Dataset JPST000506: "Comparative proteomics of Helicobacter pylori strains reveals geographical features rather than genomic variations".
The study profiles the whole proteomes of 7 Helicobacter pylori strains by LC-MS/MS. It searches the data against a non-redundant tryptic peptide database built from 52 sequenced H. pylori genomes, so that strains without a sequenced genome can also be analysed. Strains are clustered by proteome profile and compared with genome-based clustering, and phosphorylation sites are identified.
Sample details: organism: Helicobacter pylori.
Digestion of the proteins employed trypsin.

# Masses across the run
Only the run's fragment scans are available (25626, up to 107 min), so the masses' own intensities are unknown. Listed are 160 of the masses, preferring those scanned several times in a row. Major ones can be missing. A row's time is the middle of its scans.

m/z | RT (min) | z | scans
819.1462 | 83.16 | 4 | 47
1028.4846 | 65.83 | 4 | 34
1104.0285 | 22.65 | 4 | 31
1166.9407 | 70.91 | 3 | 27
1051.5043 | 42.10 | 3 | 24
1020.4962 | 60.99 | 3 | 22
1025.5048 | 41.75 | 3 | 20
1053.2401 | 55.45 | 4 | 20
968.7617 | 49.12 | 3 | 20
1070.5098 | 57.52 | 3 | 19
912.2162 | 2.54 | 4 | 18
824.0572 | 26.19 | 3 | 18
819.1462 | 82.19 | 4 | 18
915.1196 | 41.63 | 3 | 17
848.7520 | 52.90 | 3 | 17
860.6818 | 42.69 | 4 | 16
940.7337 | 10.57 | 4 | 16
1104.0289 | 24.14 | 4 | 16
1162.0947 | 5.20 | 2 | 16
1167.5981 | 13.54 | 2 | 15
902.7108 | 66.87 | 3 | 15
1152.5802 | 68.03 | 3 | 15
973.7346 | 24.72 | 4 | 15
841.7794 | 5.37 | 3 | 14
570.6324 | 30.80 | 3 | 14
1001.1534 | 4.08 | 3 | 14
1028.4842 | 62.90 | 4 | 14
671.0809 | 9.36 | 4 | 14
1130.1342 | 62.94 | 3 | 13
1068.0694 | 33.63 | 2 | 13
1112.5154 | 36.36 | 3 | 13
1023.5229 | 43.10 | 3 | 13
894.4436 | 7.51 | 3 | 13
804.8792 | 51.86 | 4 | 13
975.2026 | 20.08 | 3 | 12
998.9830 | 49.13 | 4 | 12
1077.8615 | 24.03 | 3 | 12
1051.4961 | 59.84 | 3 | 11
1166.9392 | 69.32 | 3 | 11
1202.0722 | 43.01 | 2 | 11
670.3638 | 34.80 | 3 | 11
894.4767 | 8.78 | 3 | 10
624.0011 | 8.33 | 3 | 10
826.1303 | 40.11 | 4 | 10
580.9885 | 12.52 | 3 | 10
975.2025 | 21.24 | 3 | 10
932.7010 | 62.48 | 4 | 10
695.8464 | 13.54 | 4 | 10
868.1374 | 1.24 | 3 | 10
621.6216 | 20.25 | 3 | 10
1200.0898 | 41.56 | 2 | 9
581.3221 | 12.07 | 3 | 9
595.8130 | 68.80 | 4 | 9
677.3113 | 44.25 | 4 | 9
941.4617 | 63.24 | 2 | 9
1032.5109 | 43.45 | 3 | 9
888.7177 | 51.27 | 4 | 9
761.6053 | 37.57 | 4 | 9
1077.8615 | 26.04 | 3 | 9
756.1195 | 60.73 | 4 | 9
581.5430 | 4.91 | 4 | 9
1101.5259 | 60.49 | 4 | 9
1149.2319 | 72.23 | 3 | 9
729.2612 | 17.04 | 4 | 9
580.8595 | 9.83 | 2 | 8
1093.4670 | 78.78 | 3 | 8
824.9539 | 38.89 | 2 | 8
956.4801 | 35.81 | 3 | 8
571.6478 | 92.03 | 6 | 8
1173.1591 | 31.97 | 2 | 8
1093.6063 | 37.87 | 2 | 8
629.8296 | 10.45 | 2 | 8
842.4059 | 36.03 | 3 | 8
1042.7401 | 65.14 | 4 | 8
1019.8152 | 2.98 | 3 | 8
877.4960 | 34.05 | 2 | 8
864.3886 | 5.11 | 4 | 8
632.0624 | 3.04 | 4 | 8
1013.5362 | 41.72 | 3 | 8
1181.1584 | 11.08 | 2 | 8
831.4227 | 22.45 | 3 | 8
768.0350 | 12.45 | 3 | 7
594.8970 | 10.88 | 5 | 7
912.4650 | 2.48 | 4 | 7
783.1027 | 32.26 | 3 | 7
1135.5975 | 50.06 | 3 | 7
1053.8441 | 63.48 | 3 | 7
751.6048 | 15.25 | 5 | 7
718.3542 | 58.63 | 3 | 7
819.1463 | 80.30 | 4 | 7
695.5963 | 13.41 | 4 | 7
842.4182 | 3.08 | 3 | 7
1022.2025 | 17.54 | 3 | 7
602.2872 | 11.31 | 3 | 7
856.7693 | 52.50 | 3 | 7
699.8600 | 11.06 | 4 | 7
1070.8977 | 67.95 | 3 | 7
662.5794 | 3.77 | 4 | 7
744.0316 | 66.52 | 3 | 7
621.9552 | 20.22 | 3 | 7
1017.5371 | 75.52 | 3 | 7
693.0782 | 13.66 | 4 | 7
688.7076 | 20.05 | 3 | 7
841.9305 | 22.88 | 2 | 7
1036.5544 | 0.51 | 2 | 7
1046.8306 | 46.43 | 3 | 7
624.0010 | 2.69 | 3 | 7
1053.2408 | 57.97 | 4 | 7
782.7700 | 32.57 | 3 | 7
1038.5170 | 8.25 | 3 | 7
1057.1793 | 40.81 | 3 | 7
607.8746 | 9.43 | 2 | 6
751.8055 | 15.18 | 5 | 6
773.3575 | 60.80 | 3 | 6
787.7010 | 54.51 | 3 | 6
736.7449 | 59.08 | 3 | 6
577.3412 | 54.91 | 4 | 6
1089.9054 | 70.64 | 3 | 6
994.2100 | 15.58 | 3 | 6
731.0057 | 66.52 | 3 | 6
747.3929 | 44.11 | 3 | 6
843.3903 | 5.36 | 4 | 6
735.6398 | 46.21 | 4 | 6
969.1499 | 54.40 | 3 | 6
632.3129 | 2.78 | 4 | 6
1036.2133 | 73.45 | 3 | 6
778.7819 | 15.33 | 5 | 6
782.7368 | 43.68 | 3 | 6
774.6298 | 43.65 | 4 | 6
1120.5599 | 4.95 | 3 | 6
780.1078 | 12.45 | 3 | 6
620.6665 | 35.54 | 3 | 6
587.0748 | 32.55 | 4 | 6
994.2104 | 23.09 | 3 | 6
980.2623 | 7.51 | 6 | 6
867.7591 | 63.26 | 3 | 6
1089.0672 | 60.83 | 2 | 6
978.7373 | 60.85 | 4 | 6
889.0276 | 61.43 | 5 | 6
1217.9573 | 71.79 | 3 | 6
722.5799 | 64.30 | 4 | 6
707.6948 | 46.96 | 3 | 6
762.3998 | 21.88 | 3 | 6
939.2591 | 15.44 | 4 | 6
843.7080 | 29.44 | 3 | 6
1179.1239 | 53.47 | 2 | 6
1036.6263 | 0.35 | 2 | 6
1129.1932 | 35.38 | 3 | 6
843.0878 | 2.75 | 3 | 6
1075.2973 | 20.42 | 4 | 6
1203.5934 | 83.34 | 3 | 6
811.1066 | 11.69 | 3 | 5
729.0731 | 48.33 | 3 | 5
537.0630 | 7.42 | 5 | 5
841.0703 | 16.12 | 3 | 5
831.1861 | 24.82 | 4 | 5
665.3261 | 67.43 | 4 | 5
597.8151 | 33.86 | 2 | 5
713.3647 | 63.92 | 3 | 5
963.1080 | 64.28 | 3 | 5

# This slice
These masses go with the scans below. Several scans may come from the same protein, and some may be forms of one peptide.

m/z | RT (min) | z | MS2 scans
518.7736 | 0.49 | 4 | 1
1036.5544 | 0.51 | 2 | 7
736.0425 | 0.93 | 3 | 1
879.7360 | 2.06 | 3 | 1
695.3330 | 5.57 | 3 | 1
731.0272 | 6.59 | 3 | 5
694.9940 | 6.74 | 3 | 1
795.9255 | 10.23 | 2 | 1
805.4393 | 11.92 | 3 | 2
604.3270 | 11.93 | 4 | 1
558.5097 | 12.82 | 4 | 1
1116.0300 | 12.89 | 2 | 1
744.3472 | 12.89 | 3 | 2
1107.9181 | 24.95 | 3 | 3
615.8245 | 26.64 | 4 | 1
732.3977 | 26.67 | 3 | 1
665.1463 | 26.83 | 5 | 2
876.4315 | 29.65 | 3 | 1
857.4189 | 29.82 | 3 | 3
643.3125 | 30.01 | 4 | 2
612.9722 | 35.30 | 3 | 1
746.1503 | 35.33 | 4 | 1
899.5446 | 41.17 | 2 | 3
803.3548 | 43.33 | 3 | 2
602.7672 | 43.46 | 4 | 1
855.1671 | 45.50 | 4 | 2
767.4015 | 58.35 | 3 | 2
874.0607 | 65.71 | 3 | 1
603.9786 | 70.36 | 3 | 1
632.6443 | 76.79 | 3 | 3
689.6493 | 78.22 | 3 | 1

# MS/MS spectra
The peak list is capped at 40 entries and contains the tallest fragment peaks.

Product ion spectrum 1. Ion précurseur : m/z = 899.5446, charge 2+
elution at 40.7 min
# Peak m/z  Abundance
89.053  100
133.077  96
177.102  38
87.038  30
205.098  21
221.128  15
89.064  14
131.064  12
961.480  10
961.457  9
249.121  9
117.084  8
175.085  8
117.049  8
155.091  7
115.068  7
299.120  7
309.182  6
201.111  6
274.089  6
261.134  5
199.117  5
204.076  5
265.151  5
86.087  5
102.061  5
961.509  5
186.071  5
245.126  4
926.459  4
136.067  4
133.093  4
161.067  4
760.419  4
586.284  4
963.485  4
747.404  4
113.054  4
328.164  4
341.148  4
Call: unassigned

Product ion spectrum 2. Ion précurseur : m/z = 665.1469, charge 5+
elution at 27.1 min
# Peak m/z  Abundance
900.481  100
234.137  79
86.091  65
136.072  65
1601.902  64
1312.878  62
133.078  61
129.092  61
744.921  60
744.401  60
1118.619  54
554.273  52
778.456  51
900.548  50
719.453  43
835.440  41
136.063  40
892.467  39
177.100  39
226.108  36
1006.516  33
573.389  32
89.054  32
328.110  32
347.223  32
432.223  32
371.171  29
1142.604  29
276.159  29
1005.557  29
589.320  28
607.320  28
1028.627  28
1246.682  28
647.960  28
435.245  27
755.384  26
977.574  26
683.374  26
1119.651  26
Call: LGVEAEVHGIIGATENMIGPAAYKPDDILISK
Confidence: 60%
Lower-ranked matches: other (40%)
From: Cytosol aminopeptidase (pepA, O25294), if the peptide is right
Peaks accounted for:
- 347.223: y3
- 573.389: y5
- 744.401: y14++
- 835.440: b8
- 892.467: b9
- 1118.619: b11
- 1246.682: b13

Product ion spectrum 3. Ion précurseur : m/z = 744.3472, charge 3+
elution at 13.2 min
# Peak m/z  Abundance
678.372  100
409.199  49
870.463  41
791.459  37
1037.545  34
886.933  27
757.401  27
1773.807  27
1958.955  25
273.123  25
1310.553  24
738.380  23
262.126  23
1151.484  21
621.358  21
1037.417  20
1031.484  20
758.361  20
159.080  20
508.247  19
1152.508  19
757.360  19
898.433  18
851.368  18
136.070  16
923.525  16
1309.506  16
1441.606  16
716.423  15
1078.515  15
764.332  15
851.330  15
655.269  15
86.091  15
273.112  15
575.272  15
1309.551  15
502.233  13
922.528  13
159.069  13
Call: SANWSEREAYDMLGIVFDK
Confidence: 90%
From: NADH-quinone oxidoreductase (F7218_03840, A0A7K1P0L4)
Peaks accounted for:
- 273.123: b3
- 621.358: y5
- 655.269: b11++
- 678.372: y6
- 791.459: y7
- 886.933: y15++
- 1037.545: y9
- 1309.551: b11
- 1958.955: y16

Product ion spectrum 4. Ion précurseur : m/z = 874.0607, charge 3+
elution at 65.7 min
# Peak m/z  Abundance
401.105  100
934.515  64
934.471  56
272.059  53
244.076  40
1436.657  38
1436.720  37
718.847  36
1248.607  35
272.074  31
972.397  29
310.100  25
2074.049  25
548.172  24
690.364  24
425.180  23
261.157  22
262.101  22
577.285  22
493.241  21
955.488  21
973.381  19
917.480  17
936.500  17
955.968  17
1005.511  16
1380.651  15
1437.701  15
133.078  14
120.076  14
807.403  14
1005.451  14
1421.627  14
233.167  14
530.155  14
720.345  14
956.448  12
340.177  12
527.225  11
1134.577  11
Call: [Gln->pyro-Glu]-QC[Carbamidomethyl]EFYNFLVGMNEAPFIC[Carbamidomethyl]NRK
Confidence: 99%
From: Type IV secretion system protein CagE (cagE, Q48252)
Peaks accounted for:
- 244.076: a2
- 261.157: internal FL
- 272.074: b2
- 401.105: b3
- 425.180: internal FYN
- 548.172: b4
- 577.285: y4
- 690.364: y5
- 718.847: y12++
- 917.480: y7-NH3
- 934.471: y7
- 955.488: y16++
- 1005.511: y8
- 1134.577: y9
- 1248.607: y10
- 1436.657: y12

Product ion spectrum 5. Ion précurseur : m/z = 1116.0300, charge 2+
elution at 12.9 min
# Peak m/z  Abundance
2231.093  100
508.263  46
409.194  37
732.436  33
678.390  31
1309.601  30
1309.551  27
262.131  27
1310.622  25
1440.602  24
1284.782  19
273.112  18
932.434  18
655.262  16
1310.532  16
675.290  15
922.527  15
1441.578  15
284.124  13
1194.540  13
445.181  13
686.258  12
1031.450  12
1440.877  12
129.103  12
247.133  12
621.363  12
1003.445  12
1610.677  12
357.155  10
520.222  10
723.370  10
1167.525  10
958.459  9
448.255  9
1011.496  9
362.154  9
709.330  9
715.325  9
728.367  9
Call: SANWSEREAYDMLGIVFDK
Confidence: 90%
From: NADH-quinone oxidoreductase (F7218_03840, A0A7K1P0L4)
Peaks accounted for:
- 129.103: y1-H2O
- 621.363: y5
- 678.390: y6
- 922.527: y8
- 1031.450: b9
- 1194.540: b10
- 1309.551: b11
- 1440.602: b12
- 1610.677: b14

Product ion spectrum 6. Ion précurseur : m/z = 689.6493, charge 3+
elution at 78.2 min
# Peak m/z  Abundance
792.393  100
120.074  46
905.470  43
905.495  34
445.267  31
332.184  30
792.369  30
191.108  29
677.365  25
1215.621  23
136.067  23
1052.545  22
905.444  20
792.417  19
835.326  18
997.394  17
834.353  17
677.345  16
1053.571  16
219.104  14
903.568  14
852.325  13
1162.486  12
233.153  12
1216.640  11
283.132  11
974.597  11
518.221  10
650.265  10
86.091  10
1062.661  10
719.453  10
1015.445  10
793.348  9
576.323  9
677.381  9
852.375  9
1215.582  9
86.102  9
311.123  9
Call: AFTSENMAYFIDTMLGQK
Confidence: 90%
From: a variant or close relative of Lipoprotein (HGK51_00405, A0ABD7CBN2)
Peaks accounted for:
- 518.221: b5-H2O
- 576.323: y5
- 650.265: b6
- 677.365: y6
- 792.393: y7
- 834.353: b8-H2O
- 835.326: b8-NH3
- 905.470: y8
- 997.394: b9-H2O
- 1052.545: y9
- 1162.486: b10
- 1215.621: y10

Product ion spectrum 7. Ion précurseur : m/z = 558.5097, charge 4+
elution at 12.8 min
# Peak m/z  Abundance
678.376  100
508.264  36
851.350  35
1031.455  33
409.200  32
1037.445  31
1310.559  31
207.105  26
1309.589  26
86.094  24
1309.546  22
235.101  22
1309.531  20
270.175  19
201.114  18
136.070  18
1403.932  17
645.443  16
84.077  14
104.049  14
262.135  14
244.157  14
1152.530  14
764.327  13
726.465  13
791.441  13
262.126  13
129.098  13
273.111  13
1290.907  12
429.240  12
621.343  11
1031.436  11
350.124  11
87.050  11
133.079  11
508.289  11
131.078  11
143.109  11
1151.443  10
Same neutral mass as scan 5, in a different charge state and at about the same time. The peaks in common include that scan's b9, b11 and y6.
Call: SANWSEREAYDMLGIVFDK
Confidence: 90%
From: NADH-quinone oxidoreductase (F7218_03840, A0A7K1P0L4)
Peaks accounted for:
- 86.094: immonium L/I
- 104.049: immonium M
- 131.078: a2
- 262.135: y2
- 409.200: y3
- 508.264: y4
- 621.343: y5
- 678.376: y6
- 1031.455: b9
- 1309.546: b11
- 1310.559: b11 13C

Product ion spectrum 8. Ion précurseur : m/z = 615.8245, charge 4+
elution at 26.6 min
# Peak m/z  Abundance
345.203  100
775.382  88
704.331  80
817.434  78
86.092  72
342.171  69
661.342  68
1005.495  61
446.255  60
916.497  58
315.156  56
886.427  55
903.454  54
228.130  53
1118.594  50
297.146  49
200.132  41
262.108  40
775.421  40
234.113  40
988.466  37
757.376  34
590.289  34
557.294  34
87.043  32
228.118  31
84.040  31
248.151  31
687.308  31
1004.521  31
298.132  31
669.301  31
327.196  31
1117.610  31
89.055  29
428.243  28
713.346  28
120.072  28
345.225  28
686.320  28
Call: NLNFSQLVLNSLLTQNSQTPTK
Confidence: 90%
From: MobC-like protein (orf4F, Q8L2W3)
Peaks accounted for:
- 228.130: b2
- 327.196: y3-H2O
- 342.171: b3
- 345.203: y3
- 428.243: y4-H2O
- 446.255: y4
- 557.294: y5-NH3
- 661.342: y6
- 686.320: b6-H2O
- 687.308: b6-NH3
- 704.331: b6
- 757.376: y7-H2O
- 775.382: y7
- 886.427: y8-NH3
- 903.454: y8
- 916.497: b8

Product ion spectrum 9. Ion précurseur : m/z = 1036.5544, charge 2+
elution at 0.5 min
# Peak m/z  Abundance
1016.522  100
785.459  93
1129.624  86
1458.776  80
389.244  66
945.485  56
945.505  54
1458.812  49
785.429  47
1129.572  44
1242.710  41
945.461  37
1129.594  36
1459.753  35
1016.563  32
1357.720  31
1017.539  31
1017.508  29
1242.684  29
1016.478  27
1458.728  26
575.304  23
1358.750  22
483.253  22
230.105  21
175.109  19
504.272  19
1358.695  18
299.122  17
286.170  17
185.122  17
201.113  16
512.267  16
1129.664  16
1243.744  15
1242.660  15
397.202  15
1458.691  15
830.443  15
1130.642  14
Call: LATQSITDLLAC[Carbamidomethyl]PIADTIR
Confidence: 99%
From: Type IV secretion system protein CagE (cagE, Q48252)
Peaks accounted for:
- 389.244: y3
- 397.202: b4-NH3
- 483.253: b5-H2O
- 504.272: y4
- 575.304: y5
- 785.459: y7
- 945.485: y8
- 1016.522: y9
- 1129.594: y10
- 1242.684: y11
- 1357.720: y12
- 1458.776: y13

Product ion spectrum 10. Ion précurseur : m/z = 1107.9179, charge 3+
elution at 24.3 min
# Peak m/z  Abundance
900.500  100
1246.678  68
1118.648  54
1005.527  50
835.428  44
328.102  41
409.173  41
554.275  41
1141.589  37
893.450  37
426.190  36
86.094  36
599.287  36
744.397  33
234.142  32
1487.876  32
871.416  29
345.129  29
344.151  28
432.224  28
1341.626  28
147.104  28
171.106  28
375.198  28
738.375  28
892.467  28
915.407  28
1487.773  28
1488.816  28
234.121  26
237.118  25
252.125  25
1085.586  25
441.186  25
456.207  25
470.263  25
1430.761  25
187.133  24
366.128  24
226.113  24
Call: LGVEAEVHGIIGATENMIGPAAYKPDDILISK
Confidence: 90%
From: Cytosol aminopeptidase (pepA, O25294)
Peaks accounted for:
- 86.094: immonium L/I
- 234.142: y2
- 456.207: internal KPDD
- 470.263: b5
- 744.397: y14++
- 835.428: b8
- 892.467: b9
- 900.500: y8
- 1005.527: b10
- 1246.678: b13
- 1430.761: y13

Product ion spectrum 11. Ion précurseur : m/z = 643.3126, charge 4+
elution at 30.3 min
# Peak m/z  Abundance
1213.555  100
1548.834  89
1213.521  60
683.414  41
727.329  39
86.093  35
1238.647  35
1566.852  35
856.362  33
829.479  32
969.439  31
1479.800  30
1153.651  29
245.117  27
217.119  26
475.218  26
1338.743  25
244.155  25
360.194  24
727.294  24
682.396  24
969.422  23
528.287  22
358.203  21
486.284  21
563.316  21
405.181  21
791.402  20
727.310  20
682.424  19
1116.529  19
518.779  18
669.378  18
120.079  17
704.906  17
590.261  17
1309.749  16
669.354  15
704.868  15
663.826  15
Call: SSFKLPMFDADEFPEFPVIEPK
Confidence: 80%
Lower-ranked matches: SSFKLPMFDADEFPEFPIIDPK (10%)
From: a variant or close relative of Beta sliding clamp (dnaN, Q9ZLX4), if the peptide is right
Peaks accounted for (first sequence):
- 86.093: immonium L/I
- 120.079: immonium F
- 486.284: y4
- 528.287: y9++
- 563.316: b5
- 682.424: y6
- 791.402: b7
- 829.479: y7
- 1116.529: y19-NH3++

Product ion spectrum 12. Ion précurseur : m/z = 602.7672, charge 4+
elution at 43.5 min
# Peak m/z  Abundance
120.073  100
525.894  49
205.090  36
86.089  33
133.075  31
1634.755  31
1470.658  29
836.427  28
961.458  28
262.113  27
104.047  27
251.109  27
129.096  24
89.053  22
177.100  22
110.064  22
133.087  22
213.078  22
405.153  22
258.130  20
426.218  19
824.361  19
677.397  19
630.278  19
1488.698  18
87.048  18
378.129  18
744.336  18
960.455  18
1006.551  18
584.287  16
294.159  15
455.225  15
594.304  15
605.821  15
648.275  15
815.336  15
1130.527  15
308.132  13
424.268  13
Call: GSMFGFFFNENAVHDFDDALK
Confidence: 60%
Lower-ranked matches: other (40%)
From: a variant or close relative of Glutamate-1-semialdehyde 2,1-aminomutase (hemL, Q9ZMD0), if the peptide is right
Peaks accounted for:
- 405.153: b4-H2O
- 744.336: y13++
- 960.455: y8
- 1130.527: y10
- 1470.658: y13-NH3
- 1634.755: y14

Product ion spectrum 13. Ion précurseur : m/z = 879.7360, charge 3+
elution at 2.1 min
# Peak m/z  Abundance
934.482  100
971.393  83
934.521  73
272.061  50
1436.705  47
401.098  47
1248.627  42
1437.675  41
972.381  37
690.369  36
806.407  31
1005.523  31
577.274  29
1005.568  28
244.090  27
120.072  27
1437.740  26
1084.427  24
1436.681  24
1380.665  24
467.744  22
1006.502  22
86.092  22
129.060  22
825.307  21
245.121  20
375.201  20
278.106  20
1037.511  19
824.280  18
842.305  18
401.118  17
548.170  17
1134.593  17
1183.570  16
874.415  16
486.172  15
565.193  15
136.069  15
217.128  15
Compared with scan 4, this peptide measures about 17.03 Da heavier. Recurring here: scan 4's y4, y5, y7, y8, y9, y10 and y12. Moved by the same mass: scan 4's b4 to 565.193.
Call: QC[Carbamidomethyl]EFYNFLVGMNEAPFIC[Carbamidomethyl]NRK
Confidence: 90%
From: Type IV secretion system protein CagE (cagE, Q48252)
Peaks accounted for:
- 375.201: internal NFL
- 401.118: b3-NH3
- 467.744: y7++
- 548.170: b4-NH3
- 565.193: b4
- 577.274: y4
- 690.369: y5
- 842.305: b6
- 934.482: y7
- 1005.523: y8
- 1134.593: y9
- 1248.627: y10
- 1436.681: y12
- 1437.675: y12 13C

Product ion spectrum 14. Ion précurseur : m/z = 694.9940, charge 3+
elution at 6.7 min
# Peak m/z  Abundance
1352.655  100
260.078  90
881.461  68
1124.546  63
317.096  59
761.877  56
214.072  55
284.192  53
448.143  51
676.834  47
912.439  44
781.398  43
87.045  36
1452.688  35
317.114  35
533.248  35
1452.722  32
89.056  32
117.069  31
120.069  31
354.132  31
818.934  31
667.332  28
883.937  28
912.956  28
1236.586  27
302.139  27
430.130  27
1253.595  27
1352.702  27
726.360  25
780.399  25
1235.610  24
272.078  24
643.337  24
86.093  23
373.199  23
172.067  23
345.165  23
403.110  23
Call: [Carbamidomethyl]-SDGMLAVVENETHTFFTK
Confidence: 60%
Lower-ranked matches: SD[Carbamidomethyl]GMLAVVENETHTFFTK (10%); other (30%)
From: a variant or close relative of Beta sliding clamp (dnaN, Q9ZLX4), if the peptide is right
Peaks accounted for (first sequence):
- 317.114: b3
- 448.143: b4
- 533.248: internal HTFF
- 643.337: y5
- 676.834: y11++
- 726.360: y12++
- 761.877: y13++
- 780.399: y6
- 881.461: y7
- 883.937: y15++
- 912.439: y16++
- 1124.546: y9
- 1253.595: y10
- 1352.655: y11

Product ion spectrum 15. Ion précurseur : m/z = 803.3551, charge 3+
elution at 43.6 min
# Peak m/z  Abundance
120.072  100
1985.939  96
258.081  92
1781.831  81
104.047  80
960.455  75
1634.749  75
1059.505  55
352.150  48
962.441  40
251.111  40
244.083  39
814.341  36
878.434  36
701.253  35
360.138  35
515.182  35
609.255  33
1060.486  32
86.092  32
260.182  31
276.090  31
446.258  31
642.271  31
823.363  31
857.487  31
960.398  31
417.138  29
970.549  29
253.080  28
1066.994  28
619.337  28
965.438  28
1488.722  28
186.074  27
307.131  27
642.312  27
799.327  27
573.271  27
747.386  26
Call: GSMFGFFFNENAVHDFDDALK
Confidence: 90%
From: a variant or close relative of Glutamate-1-semialdehyde 2,1-aminomutase (hemL, Q9ZMD0)
Peaks accounted for:
- 446.258: y4
- 609.255: b6-H2O
- 960.455: y8
- 1059.505: y9
- 1066.994: y18++
- 1634.749: y14
- 1781.831: y15
- 1985.939: y17

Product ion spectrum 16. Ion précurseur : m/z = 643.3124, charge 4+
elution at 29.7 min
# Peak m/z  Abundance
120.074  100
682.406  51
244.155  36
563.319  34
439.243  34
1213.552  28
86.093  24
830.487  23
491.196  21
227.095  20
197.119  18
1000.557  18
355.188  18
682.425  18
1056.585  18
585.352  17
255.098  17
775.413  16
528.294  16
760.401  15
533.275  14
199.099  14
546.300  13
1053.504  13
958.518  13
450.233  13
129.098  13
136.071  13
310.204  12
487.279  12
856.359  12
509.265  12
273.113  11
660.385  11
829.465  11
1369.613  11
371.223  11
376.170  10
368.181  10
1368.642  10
Call: SSFKLPMFDADEFPEFPVIEPK
Confidence: 45%
Lower-ranked matches: SSFKLPMFDADEFPEFPIIDPK (45%)
From: a variant or close relative of Beta sliding clamp (dnaN, Q9ZLX4), if the peptide is right
Peaks accounted for (first sequence):
- 376.170: internal PMF
- 450.233: b4
- 491.196: internal PMFD
- 528.294: y9++
- 546.300: b5-NH3
- 563.319: b5
- 585.352: y5
- 682.406: y6
- 958.518: y8
- 1053.504: b9

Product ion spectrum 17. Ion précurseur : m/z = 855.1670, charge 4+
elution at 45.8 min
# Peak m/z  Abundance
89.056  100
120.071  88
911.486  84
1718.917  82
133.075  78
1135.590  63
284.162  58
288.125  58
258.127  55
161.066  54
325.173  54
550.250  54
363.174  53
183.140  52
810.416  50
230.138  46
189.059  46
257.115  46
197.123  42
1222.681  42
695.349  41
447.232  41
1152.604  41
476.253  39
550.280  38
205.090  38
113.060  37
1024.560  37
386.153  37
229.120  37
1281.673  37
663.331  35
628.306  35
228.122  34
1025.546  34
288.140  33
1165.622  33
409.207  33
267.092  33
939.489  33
Call: GMVLGQALDC[Carbamidomethyl]YFENTPLNLEQLTFLHEHK
Confidence: 90%
From: Polyprenyl synthetase family protein (F7218_04520, A0A7K1P0C9)
Peaks accounted for:
- 288.140: b3
- 447.232: y7-H2O++
- 550.280: y4
- 810.416: y6
- 911.486: y7
- 1024.560: y8
- 1135.590: y9-NH3
- 1152.604: y9
- 1281.673: y10
- 1718.917: y14

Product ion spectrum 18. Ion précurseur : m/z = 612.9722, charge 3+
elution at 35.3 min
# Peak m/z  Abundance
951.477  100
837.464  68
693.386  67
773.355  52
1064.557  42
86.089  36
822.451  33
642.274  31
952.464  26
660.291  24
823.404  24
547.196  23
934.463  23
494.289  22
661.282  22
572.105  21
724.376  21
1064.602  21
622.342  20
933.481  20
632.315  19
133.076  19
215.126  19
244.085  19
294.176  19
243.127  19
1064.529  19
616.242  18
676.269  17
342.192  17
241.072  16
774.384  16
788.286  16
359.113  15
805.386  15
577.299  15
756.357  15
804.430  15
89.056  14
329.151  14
Call: TSNEDLILEEAQSLFK
Confidence: 99%
From: UvrABC system protein C (uvrC, A0ABD7CC65)
Peaks accounted for:
- 294.176: y2
- 494.289: y4
- 547.196: b5
- 622.342: y5
- 642.274: b6-H2O
- 660.291: b6
- 693.386: y6
- 773.355: b7
- 804.430: y7-H2O
- 822.451: y7
- 933.481: y8-H2O
- 934.463: y8-NH3
- 951.477: y8
- 1064.557: y9

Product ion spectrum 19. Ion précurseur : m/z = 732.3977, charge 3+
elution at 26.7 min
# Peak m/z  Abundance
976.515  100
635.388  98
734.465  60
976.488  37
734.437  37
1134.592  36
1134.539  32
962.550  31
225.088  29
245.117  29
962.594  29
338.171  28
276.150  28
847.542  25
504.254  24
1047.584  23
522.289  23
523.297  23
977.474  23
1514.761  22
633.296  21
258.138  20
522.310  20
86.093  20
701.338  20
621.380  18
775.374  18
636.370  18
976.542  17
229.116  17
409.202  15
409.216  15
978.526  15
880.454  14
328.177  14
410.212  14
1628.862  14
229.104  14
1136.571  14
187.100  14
Call: SHIALLVLDVSAPFVELDEK
Confidence: 90%
From: GTPase Der (der, O25505)
Peaks accounted for:
- 276.150: y2
- 409.216: b4
- 522.310: b5
- 635.388: b6
- 734.465: b7
- 847.542: b8
- 962.550: b9
- 976.488: y8

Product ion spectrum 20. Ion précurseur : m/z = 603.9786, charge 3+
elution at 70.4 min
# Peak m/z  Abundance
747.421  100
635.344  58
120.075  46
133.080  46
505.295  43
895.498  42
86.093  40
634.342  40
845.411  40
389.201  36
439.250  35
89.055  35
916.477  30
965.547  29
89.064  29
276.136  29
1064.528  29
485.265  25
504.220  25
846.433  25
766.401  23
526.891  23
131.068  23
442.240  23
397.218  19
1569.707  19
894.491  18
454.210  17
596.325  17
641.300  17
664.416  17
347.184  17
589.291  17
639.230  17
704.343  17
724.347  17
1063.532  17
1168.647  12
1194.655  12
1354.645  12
Call: MFQPLLDAFIESASIK
Confidence: 90%
From: a variant or close relative of Alpha-(1,3)-fucosyltransferase (HG562_05210, A0AAE7TRI6)
Peaks accounted for:
- 504.220: b4
- 505.295: y5
- 634.342: y6
- 747.421: y7
- 845.411: b7
- 894.491: y8
- 916.477: b8
- 965.547: y9
- 1063.532: b9

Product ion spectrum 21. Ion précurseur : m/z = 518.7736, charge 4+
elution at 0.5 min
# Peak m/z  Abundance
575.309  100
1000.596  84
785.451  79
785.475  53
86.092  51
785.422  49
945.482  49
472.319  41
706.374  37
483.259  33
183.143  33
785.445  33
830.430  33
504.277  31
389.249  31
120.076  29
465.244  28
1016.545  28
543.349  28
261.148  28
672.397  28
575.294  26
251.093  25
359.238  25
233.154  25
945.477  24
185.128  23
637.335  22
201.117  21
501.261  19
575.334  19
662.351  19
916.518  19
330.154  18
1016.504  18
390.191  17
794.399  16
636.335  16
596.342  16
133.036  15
The same neutral mass as scan 9, in a different charge state and at about the same time. Shared peaks include that scan's y3, y4, y5, y7, y8 and y9.
Call: LATQSITDLLAC[Carbamidomethyl]PIADTIR
Confidence: 99%
From: Type IV secretion system protein CagE (cagE, Q48252)
Peaks accounted for:
- 185.128: b2
- 389.249: y3
- 483.259: b5-H2O
- 501.261: b5
- 504.277: y4
- 575.309: y5
- 596.342: b6-H2O
- 785.451: y7
- 830.430: b8
- 945.482: y8
- 1016.504: y9

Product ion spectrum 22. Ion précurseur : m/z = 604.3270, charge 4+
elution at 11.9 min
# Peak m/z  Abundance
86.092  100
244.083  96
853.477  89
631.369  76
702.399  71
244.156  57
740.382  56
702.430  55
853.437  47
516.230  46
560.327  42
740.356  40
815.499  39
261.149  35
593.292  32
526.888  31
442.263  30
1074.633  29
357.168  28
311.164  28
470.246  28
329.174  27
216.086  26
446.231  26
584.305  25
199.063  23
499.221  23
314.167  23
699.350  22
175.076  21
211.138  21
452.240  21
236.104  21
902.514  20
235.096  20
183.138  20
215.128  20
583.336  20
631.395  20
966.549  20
Call: SSGQGVIEALSTPLATSLAASNLVK
Confidence: 60%
Lower-ranked matches: other (40%)
From: Cag pathogenicity island translocation protein CagW (cagW, A0A7K1P0L2), if the peptide is right
Peaks accounted for:
- 499.221: b6-NH3
- 631.369: y6
- 740.356: b8-H2O
- 815.499: y8
- 902.514: y9
- 1074.633: y11

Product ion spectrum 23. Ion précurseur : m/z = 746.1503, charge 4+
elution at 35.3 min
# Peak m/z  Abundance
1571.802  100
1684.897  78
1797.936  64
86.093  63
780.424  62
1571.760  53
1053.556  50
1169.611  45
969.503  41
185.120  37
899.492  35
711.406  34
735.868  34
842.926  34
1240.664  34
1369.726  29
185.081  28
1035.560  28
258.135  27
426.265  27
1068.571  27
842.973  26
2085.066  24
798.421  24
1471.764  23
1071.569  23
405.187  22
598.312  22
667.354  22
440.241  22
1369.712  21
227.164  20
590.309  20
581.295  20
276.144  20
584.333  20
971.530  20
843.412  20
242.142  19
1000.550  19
Call: unassigned

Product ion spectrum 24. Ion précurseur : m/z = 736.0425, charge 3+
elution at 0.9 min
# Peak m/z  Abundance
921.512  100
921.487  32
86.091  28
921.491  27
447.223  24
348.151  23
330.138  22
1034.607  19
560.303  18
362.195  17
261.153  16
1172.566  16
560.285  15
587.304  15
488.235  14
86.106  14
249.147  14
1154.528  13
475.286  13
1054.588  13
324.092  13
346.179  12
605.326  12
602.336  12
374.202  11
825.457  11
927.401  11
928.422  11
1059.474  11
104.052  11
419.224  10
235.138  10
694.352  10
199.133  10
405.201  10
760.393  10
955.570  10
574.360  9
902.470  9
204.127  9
Call: IYQTVYC[Carbamidomethyl]MLIPSYVLTNK
Confidence: 90%
From: Cag pathogenicity island translocation protein CagW (cagW, A0A7K1P0L2)
Peaks accounted for:
- 104.052: immonium M
- 261.153: y2
- 475.286: y4
- 574.360: y5
- 605.326: b5
- 921.512: y8
- 928.422: b7
- 1034.607: y9
- 1059.474: b8
- 1154.528: b9-H2O
- 1172.566: b9

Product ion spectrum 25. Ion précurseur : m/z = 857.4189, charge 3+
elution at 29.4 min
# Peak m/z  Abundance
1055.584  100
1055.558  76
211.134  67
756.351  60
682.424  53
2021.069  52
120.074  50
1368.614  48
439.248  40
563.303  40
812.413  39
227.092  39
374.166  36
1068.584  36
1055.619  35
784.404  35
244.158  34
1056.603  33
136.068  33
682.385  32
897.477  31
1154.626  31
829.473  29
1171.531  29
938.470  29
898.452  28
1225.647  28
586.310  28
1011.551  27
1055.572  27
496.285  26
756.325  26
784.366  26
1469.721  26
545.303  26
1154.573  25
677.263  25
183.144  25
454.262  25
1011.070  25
Call: unknown

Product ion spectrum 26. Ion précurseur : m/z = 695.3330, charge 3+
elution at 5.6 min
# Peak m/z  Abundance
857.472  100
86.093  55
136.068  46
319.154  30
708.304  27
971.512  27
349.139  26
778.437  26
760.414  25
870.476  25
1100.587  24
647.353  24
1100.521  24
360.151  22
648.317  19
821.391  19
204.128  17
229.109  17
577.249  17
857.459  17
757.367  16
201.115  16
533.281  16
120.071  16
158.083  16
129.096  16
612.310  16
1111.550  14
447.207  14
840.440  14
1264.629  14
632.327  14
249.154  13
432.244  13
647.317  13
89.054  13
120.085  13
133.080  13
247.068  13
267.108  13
Call: NAYLDMLYENPLNTIDGK
Confidence: 60%
Lower-ranked matches: NAYLDMLYENPLNTLDGK (25%)
From: Alpha-(1,3)-fucosyltransferase (HG562_05210, A0AAE7TRI6)
Peaks accounted for (first sequence):
- 432.244: y4
- 632.327: y11++
- 708.304: b6
- 760.414: y7
- 821.391: b7
- 840.440: y8-NH3
- 857.472: y8
- 971.512: y9

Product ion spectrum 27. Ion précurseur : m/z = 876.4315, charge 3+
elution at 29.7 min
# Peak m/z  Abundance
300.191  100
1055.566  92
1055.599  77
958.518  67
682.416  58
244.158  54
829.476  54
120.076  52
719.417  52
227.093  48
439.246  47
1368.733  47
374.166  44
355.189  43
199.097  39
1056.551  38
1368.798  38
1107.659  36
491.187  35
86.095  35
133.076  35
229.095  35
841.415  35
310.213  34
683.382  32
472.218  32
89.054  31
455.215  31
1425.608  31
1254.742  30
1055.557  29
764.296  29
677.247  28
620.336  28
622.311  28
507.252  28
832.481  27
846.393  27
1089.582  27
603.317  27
Call: [Carbamidomethyl]-SSFKLPMFDADEFPEFPVIEPK
Confidence: 25%
Lower-ranked matches: SSFK[Carbamidomethyl]LPMFDADEFPEFPVIEPK (10%); other (65%)
From: a variant or close relative of Beta sliding clamp (dnaN, Q9ZLX4), if the peptide is right
Peaks accounted for (first sequence):
- 86.095: immonium L/I
- 310.213: internal PVI
- 374.166: internal EFP
- 507.252: b4
- 620.336: b5
- 829.476: y7
- 958.518: y8
- 1055.566: y9

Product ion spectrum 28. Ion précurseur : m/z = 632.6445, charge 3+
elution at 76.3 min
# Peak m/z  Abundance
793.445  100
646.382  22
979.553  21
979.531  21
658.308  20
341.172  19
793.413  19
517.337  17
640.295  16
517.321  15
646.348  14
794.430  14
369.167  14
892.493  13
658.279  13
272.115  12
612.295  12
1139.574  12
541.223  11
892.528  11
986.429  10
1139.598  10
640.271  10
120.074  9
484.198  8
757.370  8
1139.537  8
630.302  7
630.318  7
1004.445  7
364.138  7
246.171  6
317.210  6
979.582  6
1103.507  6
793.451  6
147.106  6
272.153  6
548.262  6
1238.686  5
Call: ESGIDGVVC[Carbamidomethyl]SVFESLAVK
Confidence: 90%
From: Orotidine 5'-phosphate decarboxylase (pyrF, A0ABD7CAT5)
Peaks accounted for:
- 484.198: b5-H2O
- 517.337: y5
- 541.223: b6-H2O
- 640.295: b7-H2O
- 646.382: y6
- 658.308: b7
- 757.370: b8
- 793.445: y7
- 892.528: y8
- 979.553: y9
- 986.429: b10-H2O
- 1004.445: b10
- 1103.507: b11
- 1139.574: y10

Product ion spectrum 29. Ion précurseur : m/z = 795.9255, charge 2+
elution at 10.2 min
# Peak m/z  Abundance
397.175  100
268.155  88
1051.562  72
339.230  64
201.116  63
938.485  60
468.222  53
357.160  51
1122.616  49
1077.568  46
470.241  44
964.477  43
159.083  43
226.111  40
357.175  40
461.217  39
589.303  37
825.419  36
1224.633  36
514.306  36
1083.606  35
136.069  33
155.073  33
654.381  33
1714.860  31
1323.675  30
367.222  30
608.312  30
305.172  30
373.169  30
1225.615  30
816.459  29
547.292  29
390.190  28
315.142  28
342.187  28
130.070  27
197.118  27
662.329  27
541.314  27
Call: PGLVFIENIFANEK
Confidence: 90%
From: Pyruvate ferredoxin oxidoreductase (porC, A0A0L0R1W8)
Peaks accounted for:
- 373.169: y3-NH3
- 514.306: b5
- 608.312: y5
- 964.477: y8
- 1077.568: y9
- 1224.633: y10

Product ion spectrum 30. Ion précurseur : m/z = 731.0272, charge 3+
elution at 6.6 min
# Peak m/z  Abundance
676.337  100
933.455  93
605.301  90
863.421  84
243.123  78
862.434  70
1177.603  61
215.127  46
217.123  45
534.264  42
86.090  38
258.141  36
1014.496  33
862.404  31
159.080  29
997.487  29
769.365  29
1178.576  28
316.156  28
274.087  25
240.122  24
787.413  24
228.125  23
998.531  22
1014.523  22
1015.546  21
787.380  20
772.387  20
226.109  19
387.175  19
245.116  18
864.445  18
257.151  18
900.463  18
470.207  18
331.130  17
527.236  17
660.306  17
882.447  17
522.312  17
Call: IELGTDTGLNPFAWAAC[Carbamidomethyl]VQK
Confidence: 90%
From: Type IV secretion system protein CagE (cagE, Q48252)
Peaks accounted for:
- 258.141: y2-NH3
- 534.264: y4
- 605.301: y5
- 676.337: y6
- 769.365: b8-H2O
- 787.380: b8
- 862.434: y7
- 882.447: b9-H2O
- 900.463: b9
- 933.455: y8
- 997.487: b10-NH3
- 1014.523: b10
- 1177.603: y10

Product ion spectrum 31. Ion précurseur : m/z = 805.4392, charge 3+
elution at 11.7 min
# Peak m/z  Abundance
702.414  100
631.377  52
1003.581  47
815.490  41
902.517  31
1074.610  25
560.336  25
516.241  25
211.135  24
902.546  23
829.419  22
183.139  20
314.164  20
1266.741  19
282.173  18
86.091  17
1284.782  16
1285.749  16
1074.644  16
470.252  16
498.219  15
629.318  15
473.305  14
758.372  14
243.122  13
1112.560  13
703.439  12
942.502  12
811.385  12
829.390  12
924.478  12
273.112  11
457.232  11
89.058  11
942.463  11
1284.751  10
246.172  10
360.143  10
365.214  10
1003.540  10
Call: SSGQGVIEALSTPLATSLAASNLVK
Confidence: 99%
From: Cag pathogenicity island translocation protein CagW (cagW, A0A7K1P0L2)
Peaks accounted for:
- 473.305: y4
- 516.241: b6
- 560.336: y5
- 629.318: b7
- 631.377: y6
- 702.414: y7
- 758.372: b8
- 811.385: b9-H2O
- 815.490: y8
- 829.419: b9
- 902.517: y9
- 924.478: b10-H2O
- 942.502: b10
- 1003.581: y10
- 1074.610: y11
- 1112.560: b12-H2O
- 1266.741: y13-H2O
- 1284.751: y13
- 1285.749: y13 13C

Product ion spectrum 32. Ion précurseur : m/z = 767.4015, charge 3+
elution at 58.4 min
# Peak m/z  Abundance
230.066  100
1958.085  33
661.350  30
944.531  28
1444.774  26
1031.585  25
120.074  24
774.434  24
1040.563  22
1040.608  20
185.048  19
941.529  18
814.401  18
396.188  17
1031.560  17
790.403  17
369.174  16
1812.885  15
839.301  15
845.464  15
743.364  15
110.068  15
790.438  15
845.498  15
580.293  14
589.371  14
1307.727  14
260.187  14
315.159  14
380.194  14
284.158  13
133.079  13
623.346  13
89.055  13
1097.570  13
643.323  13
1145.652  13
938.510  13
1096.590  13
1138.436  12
Call: NN[Deamidated]IASLELHYLGAIENSSLLK
Confidence: 45%
Lower-ranked matches: N[Deamidated]NIASLELHYLGAIENSSLLK (15%); other (40%)
From: Flagellum site-determining protein YlxH (ylxH, O25678), if the peptide is right
Peaks accounted for (first sequence):
- 396.188: b4-H2O
- 743.364: b7
- 790.438: y7
- 1031.585: y10
- 1307.727: y12
- 1444.774: y13
- 1958.085: y18

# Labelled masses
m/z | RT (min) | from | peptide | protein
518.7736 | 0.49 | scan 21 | LATQSITDLLAC[Carbamidomethyl]PIADTIR | cagE
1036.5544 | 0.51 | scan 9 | LATQSITDLLAC[Carbamidomethyl]PIADTIR | cagE
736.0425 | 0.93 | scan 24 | IYQTVYC[Carbamidomethyl]MLIPSYVLTNK | cagW
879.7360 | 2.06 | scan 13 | QC[Carbamidomethyl]EFYNFLVGMNEAPFIC[Carbamidomethyl]NRK | cagE
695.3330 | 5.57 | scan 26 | NAYLDMLYENPLNTIDGK (I or L uncertain) | Alpha-(1,3)-fucosyltransferase (A0AAE7TRI6)
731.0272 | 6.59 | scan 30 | IELGTDTGLNPFAWAAC[Carbamidomethyl]VQK | cagE
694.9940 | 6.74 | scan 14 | [Carbamidomethyl]-SDGMLAVVENETHTFFTK (uncertain) | a variant or close relative of dnaN, if the peptide is right
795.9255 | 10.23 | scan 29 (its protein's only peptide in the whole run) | PGLVFIENIFANEK | porC (rests on one peptide)
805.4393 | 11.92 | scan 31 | SSGQGVIEALSTPLATSLAASNLVK | cagW
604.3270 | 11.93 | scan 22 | SSGQGVIEALSTPLATSLAASNLVK (uncertain) | cagW, if the peptide is right
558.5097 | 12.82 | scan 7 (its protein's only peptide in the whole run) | SANWSEREAYDMLGIVFDK | NADH-quinone oxidoreductase (A0A7K1P0L4) (rests on one peptide)
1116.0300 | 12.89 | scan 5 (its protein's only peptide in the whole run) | SANWSEREAYDMLGIVFDK | NADH-quinone oxidoreductase (A0A7K1P0L4) (rests on one peptide)
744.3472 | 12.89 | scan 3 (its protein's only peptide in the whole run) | SANWSEREAYDMLGIVFDK | NADH-quinone oxidoreductase (A0A7K1P0L4) (rests on one peptide)
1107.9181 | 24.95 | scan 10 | LGVEAEVHGIIGATENMIGPAAYKPDDILISK | pepA
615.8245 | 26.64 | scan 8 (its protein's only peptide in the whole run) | NLNFSQLVLNSLLTQNSQTPTK | orf4F (rests on one peptide)
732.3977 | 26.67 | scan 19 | SHIALLVLDVSAPFVELDEK | der
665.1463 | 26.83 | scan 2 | LGVEAEVHGIIGATENMIGPAAYKPDDILISK (uncertain) | pepA, if the peptide is right
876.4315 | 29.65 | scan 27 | [Carbamidomethyl]-SSFKLPMFDADEFPEFPVIEPK (only a guess) | a variant or close relative of dnaN, if the peptide is right
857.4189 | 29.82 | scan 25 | unknown | -
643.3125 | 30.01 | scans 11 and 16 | SSFKLPMFDADEFPEFPVIEPK (uncertain) | a variant or close relative of dnaN, if the peptide is right
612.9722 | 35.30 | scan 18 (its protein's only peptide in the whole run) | TSNEDLILEEAQSLFK | uvrC (rests on one peptide)
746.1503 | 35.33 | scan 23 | unknown | -
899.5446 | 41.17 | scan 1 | unknown | -
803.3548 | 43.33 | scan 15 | GSMFGFFFNENAVHDFDDALK | a variant or close relative of hemL
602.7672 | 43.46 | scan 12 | GSMFGFFFNENAVHDFDDALK (uncertain) | a variant or close relative of hemL, if the peptide is right
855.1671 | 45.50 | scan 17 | GMVLGQALDC[Carbamidomethyl]YFENTPLNLEQLTFLHEHK | Polyprenyl synthetase family protein (A0A7K1P0C9)
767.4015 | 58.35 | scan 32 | NN[Deamidated]IASLELHYLGAIENSSLLK (only a guess) | ylxH, if the peptide is right
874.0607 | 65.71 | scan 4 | [Gln->pyro-Glu]-QC[Carbamidomethyl]EFYNFLVGMNEAPFIC[Carbamidomethyl]NRK | cagE
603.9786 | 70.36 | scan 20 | MFQPLLDAFIESASIK | a variant or close relative of Alpha-(1,3)-fucosyltransferase (A0AAE7TRI6)
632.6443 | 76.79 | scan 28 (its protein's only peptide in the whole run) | ESGIDGVVC[Carbamidomethyl]SVFESLAVK | pyrF (rests on one peptide)
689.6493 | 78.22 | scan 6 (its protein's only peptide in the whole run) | AFTSENMAYFIDTMLGQK | a variant or close relative of Lipoprotein (A0ABD7CBN2) (rests on one peptide)

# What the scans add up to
- Scans 4, 9, 13, 21 and 30: 3 peptides of Type IV secretion system protein CagE (cagE, Q48252). These scans cover residues 340-360, 657-676 and 861-879 of its 983 residues.
- Scans 20 and 26: 2 peptides of Alpha-(1,3)-fucosyltransferase (HG562_05210, A0AAE7TRI6) or of its close relatives.
- Scans 24 and 31: 2 peptides of Cag pathogenicity island translocation protein CagW (cagW, A0A7K1P0L2). These scans cover residues 36-53 and 73-97 of its 535 residues. Scan 22 may belong here too.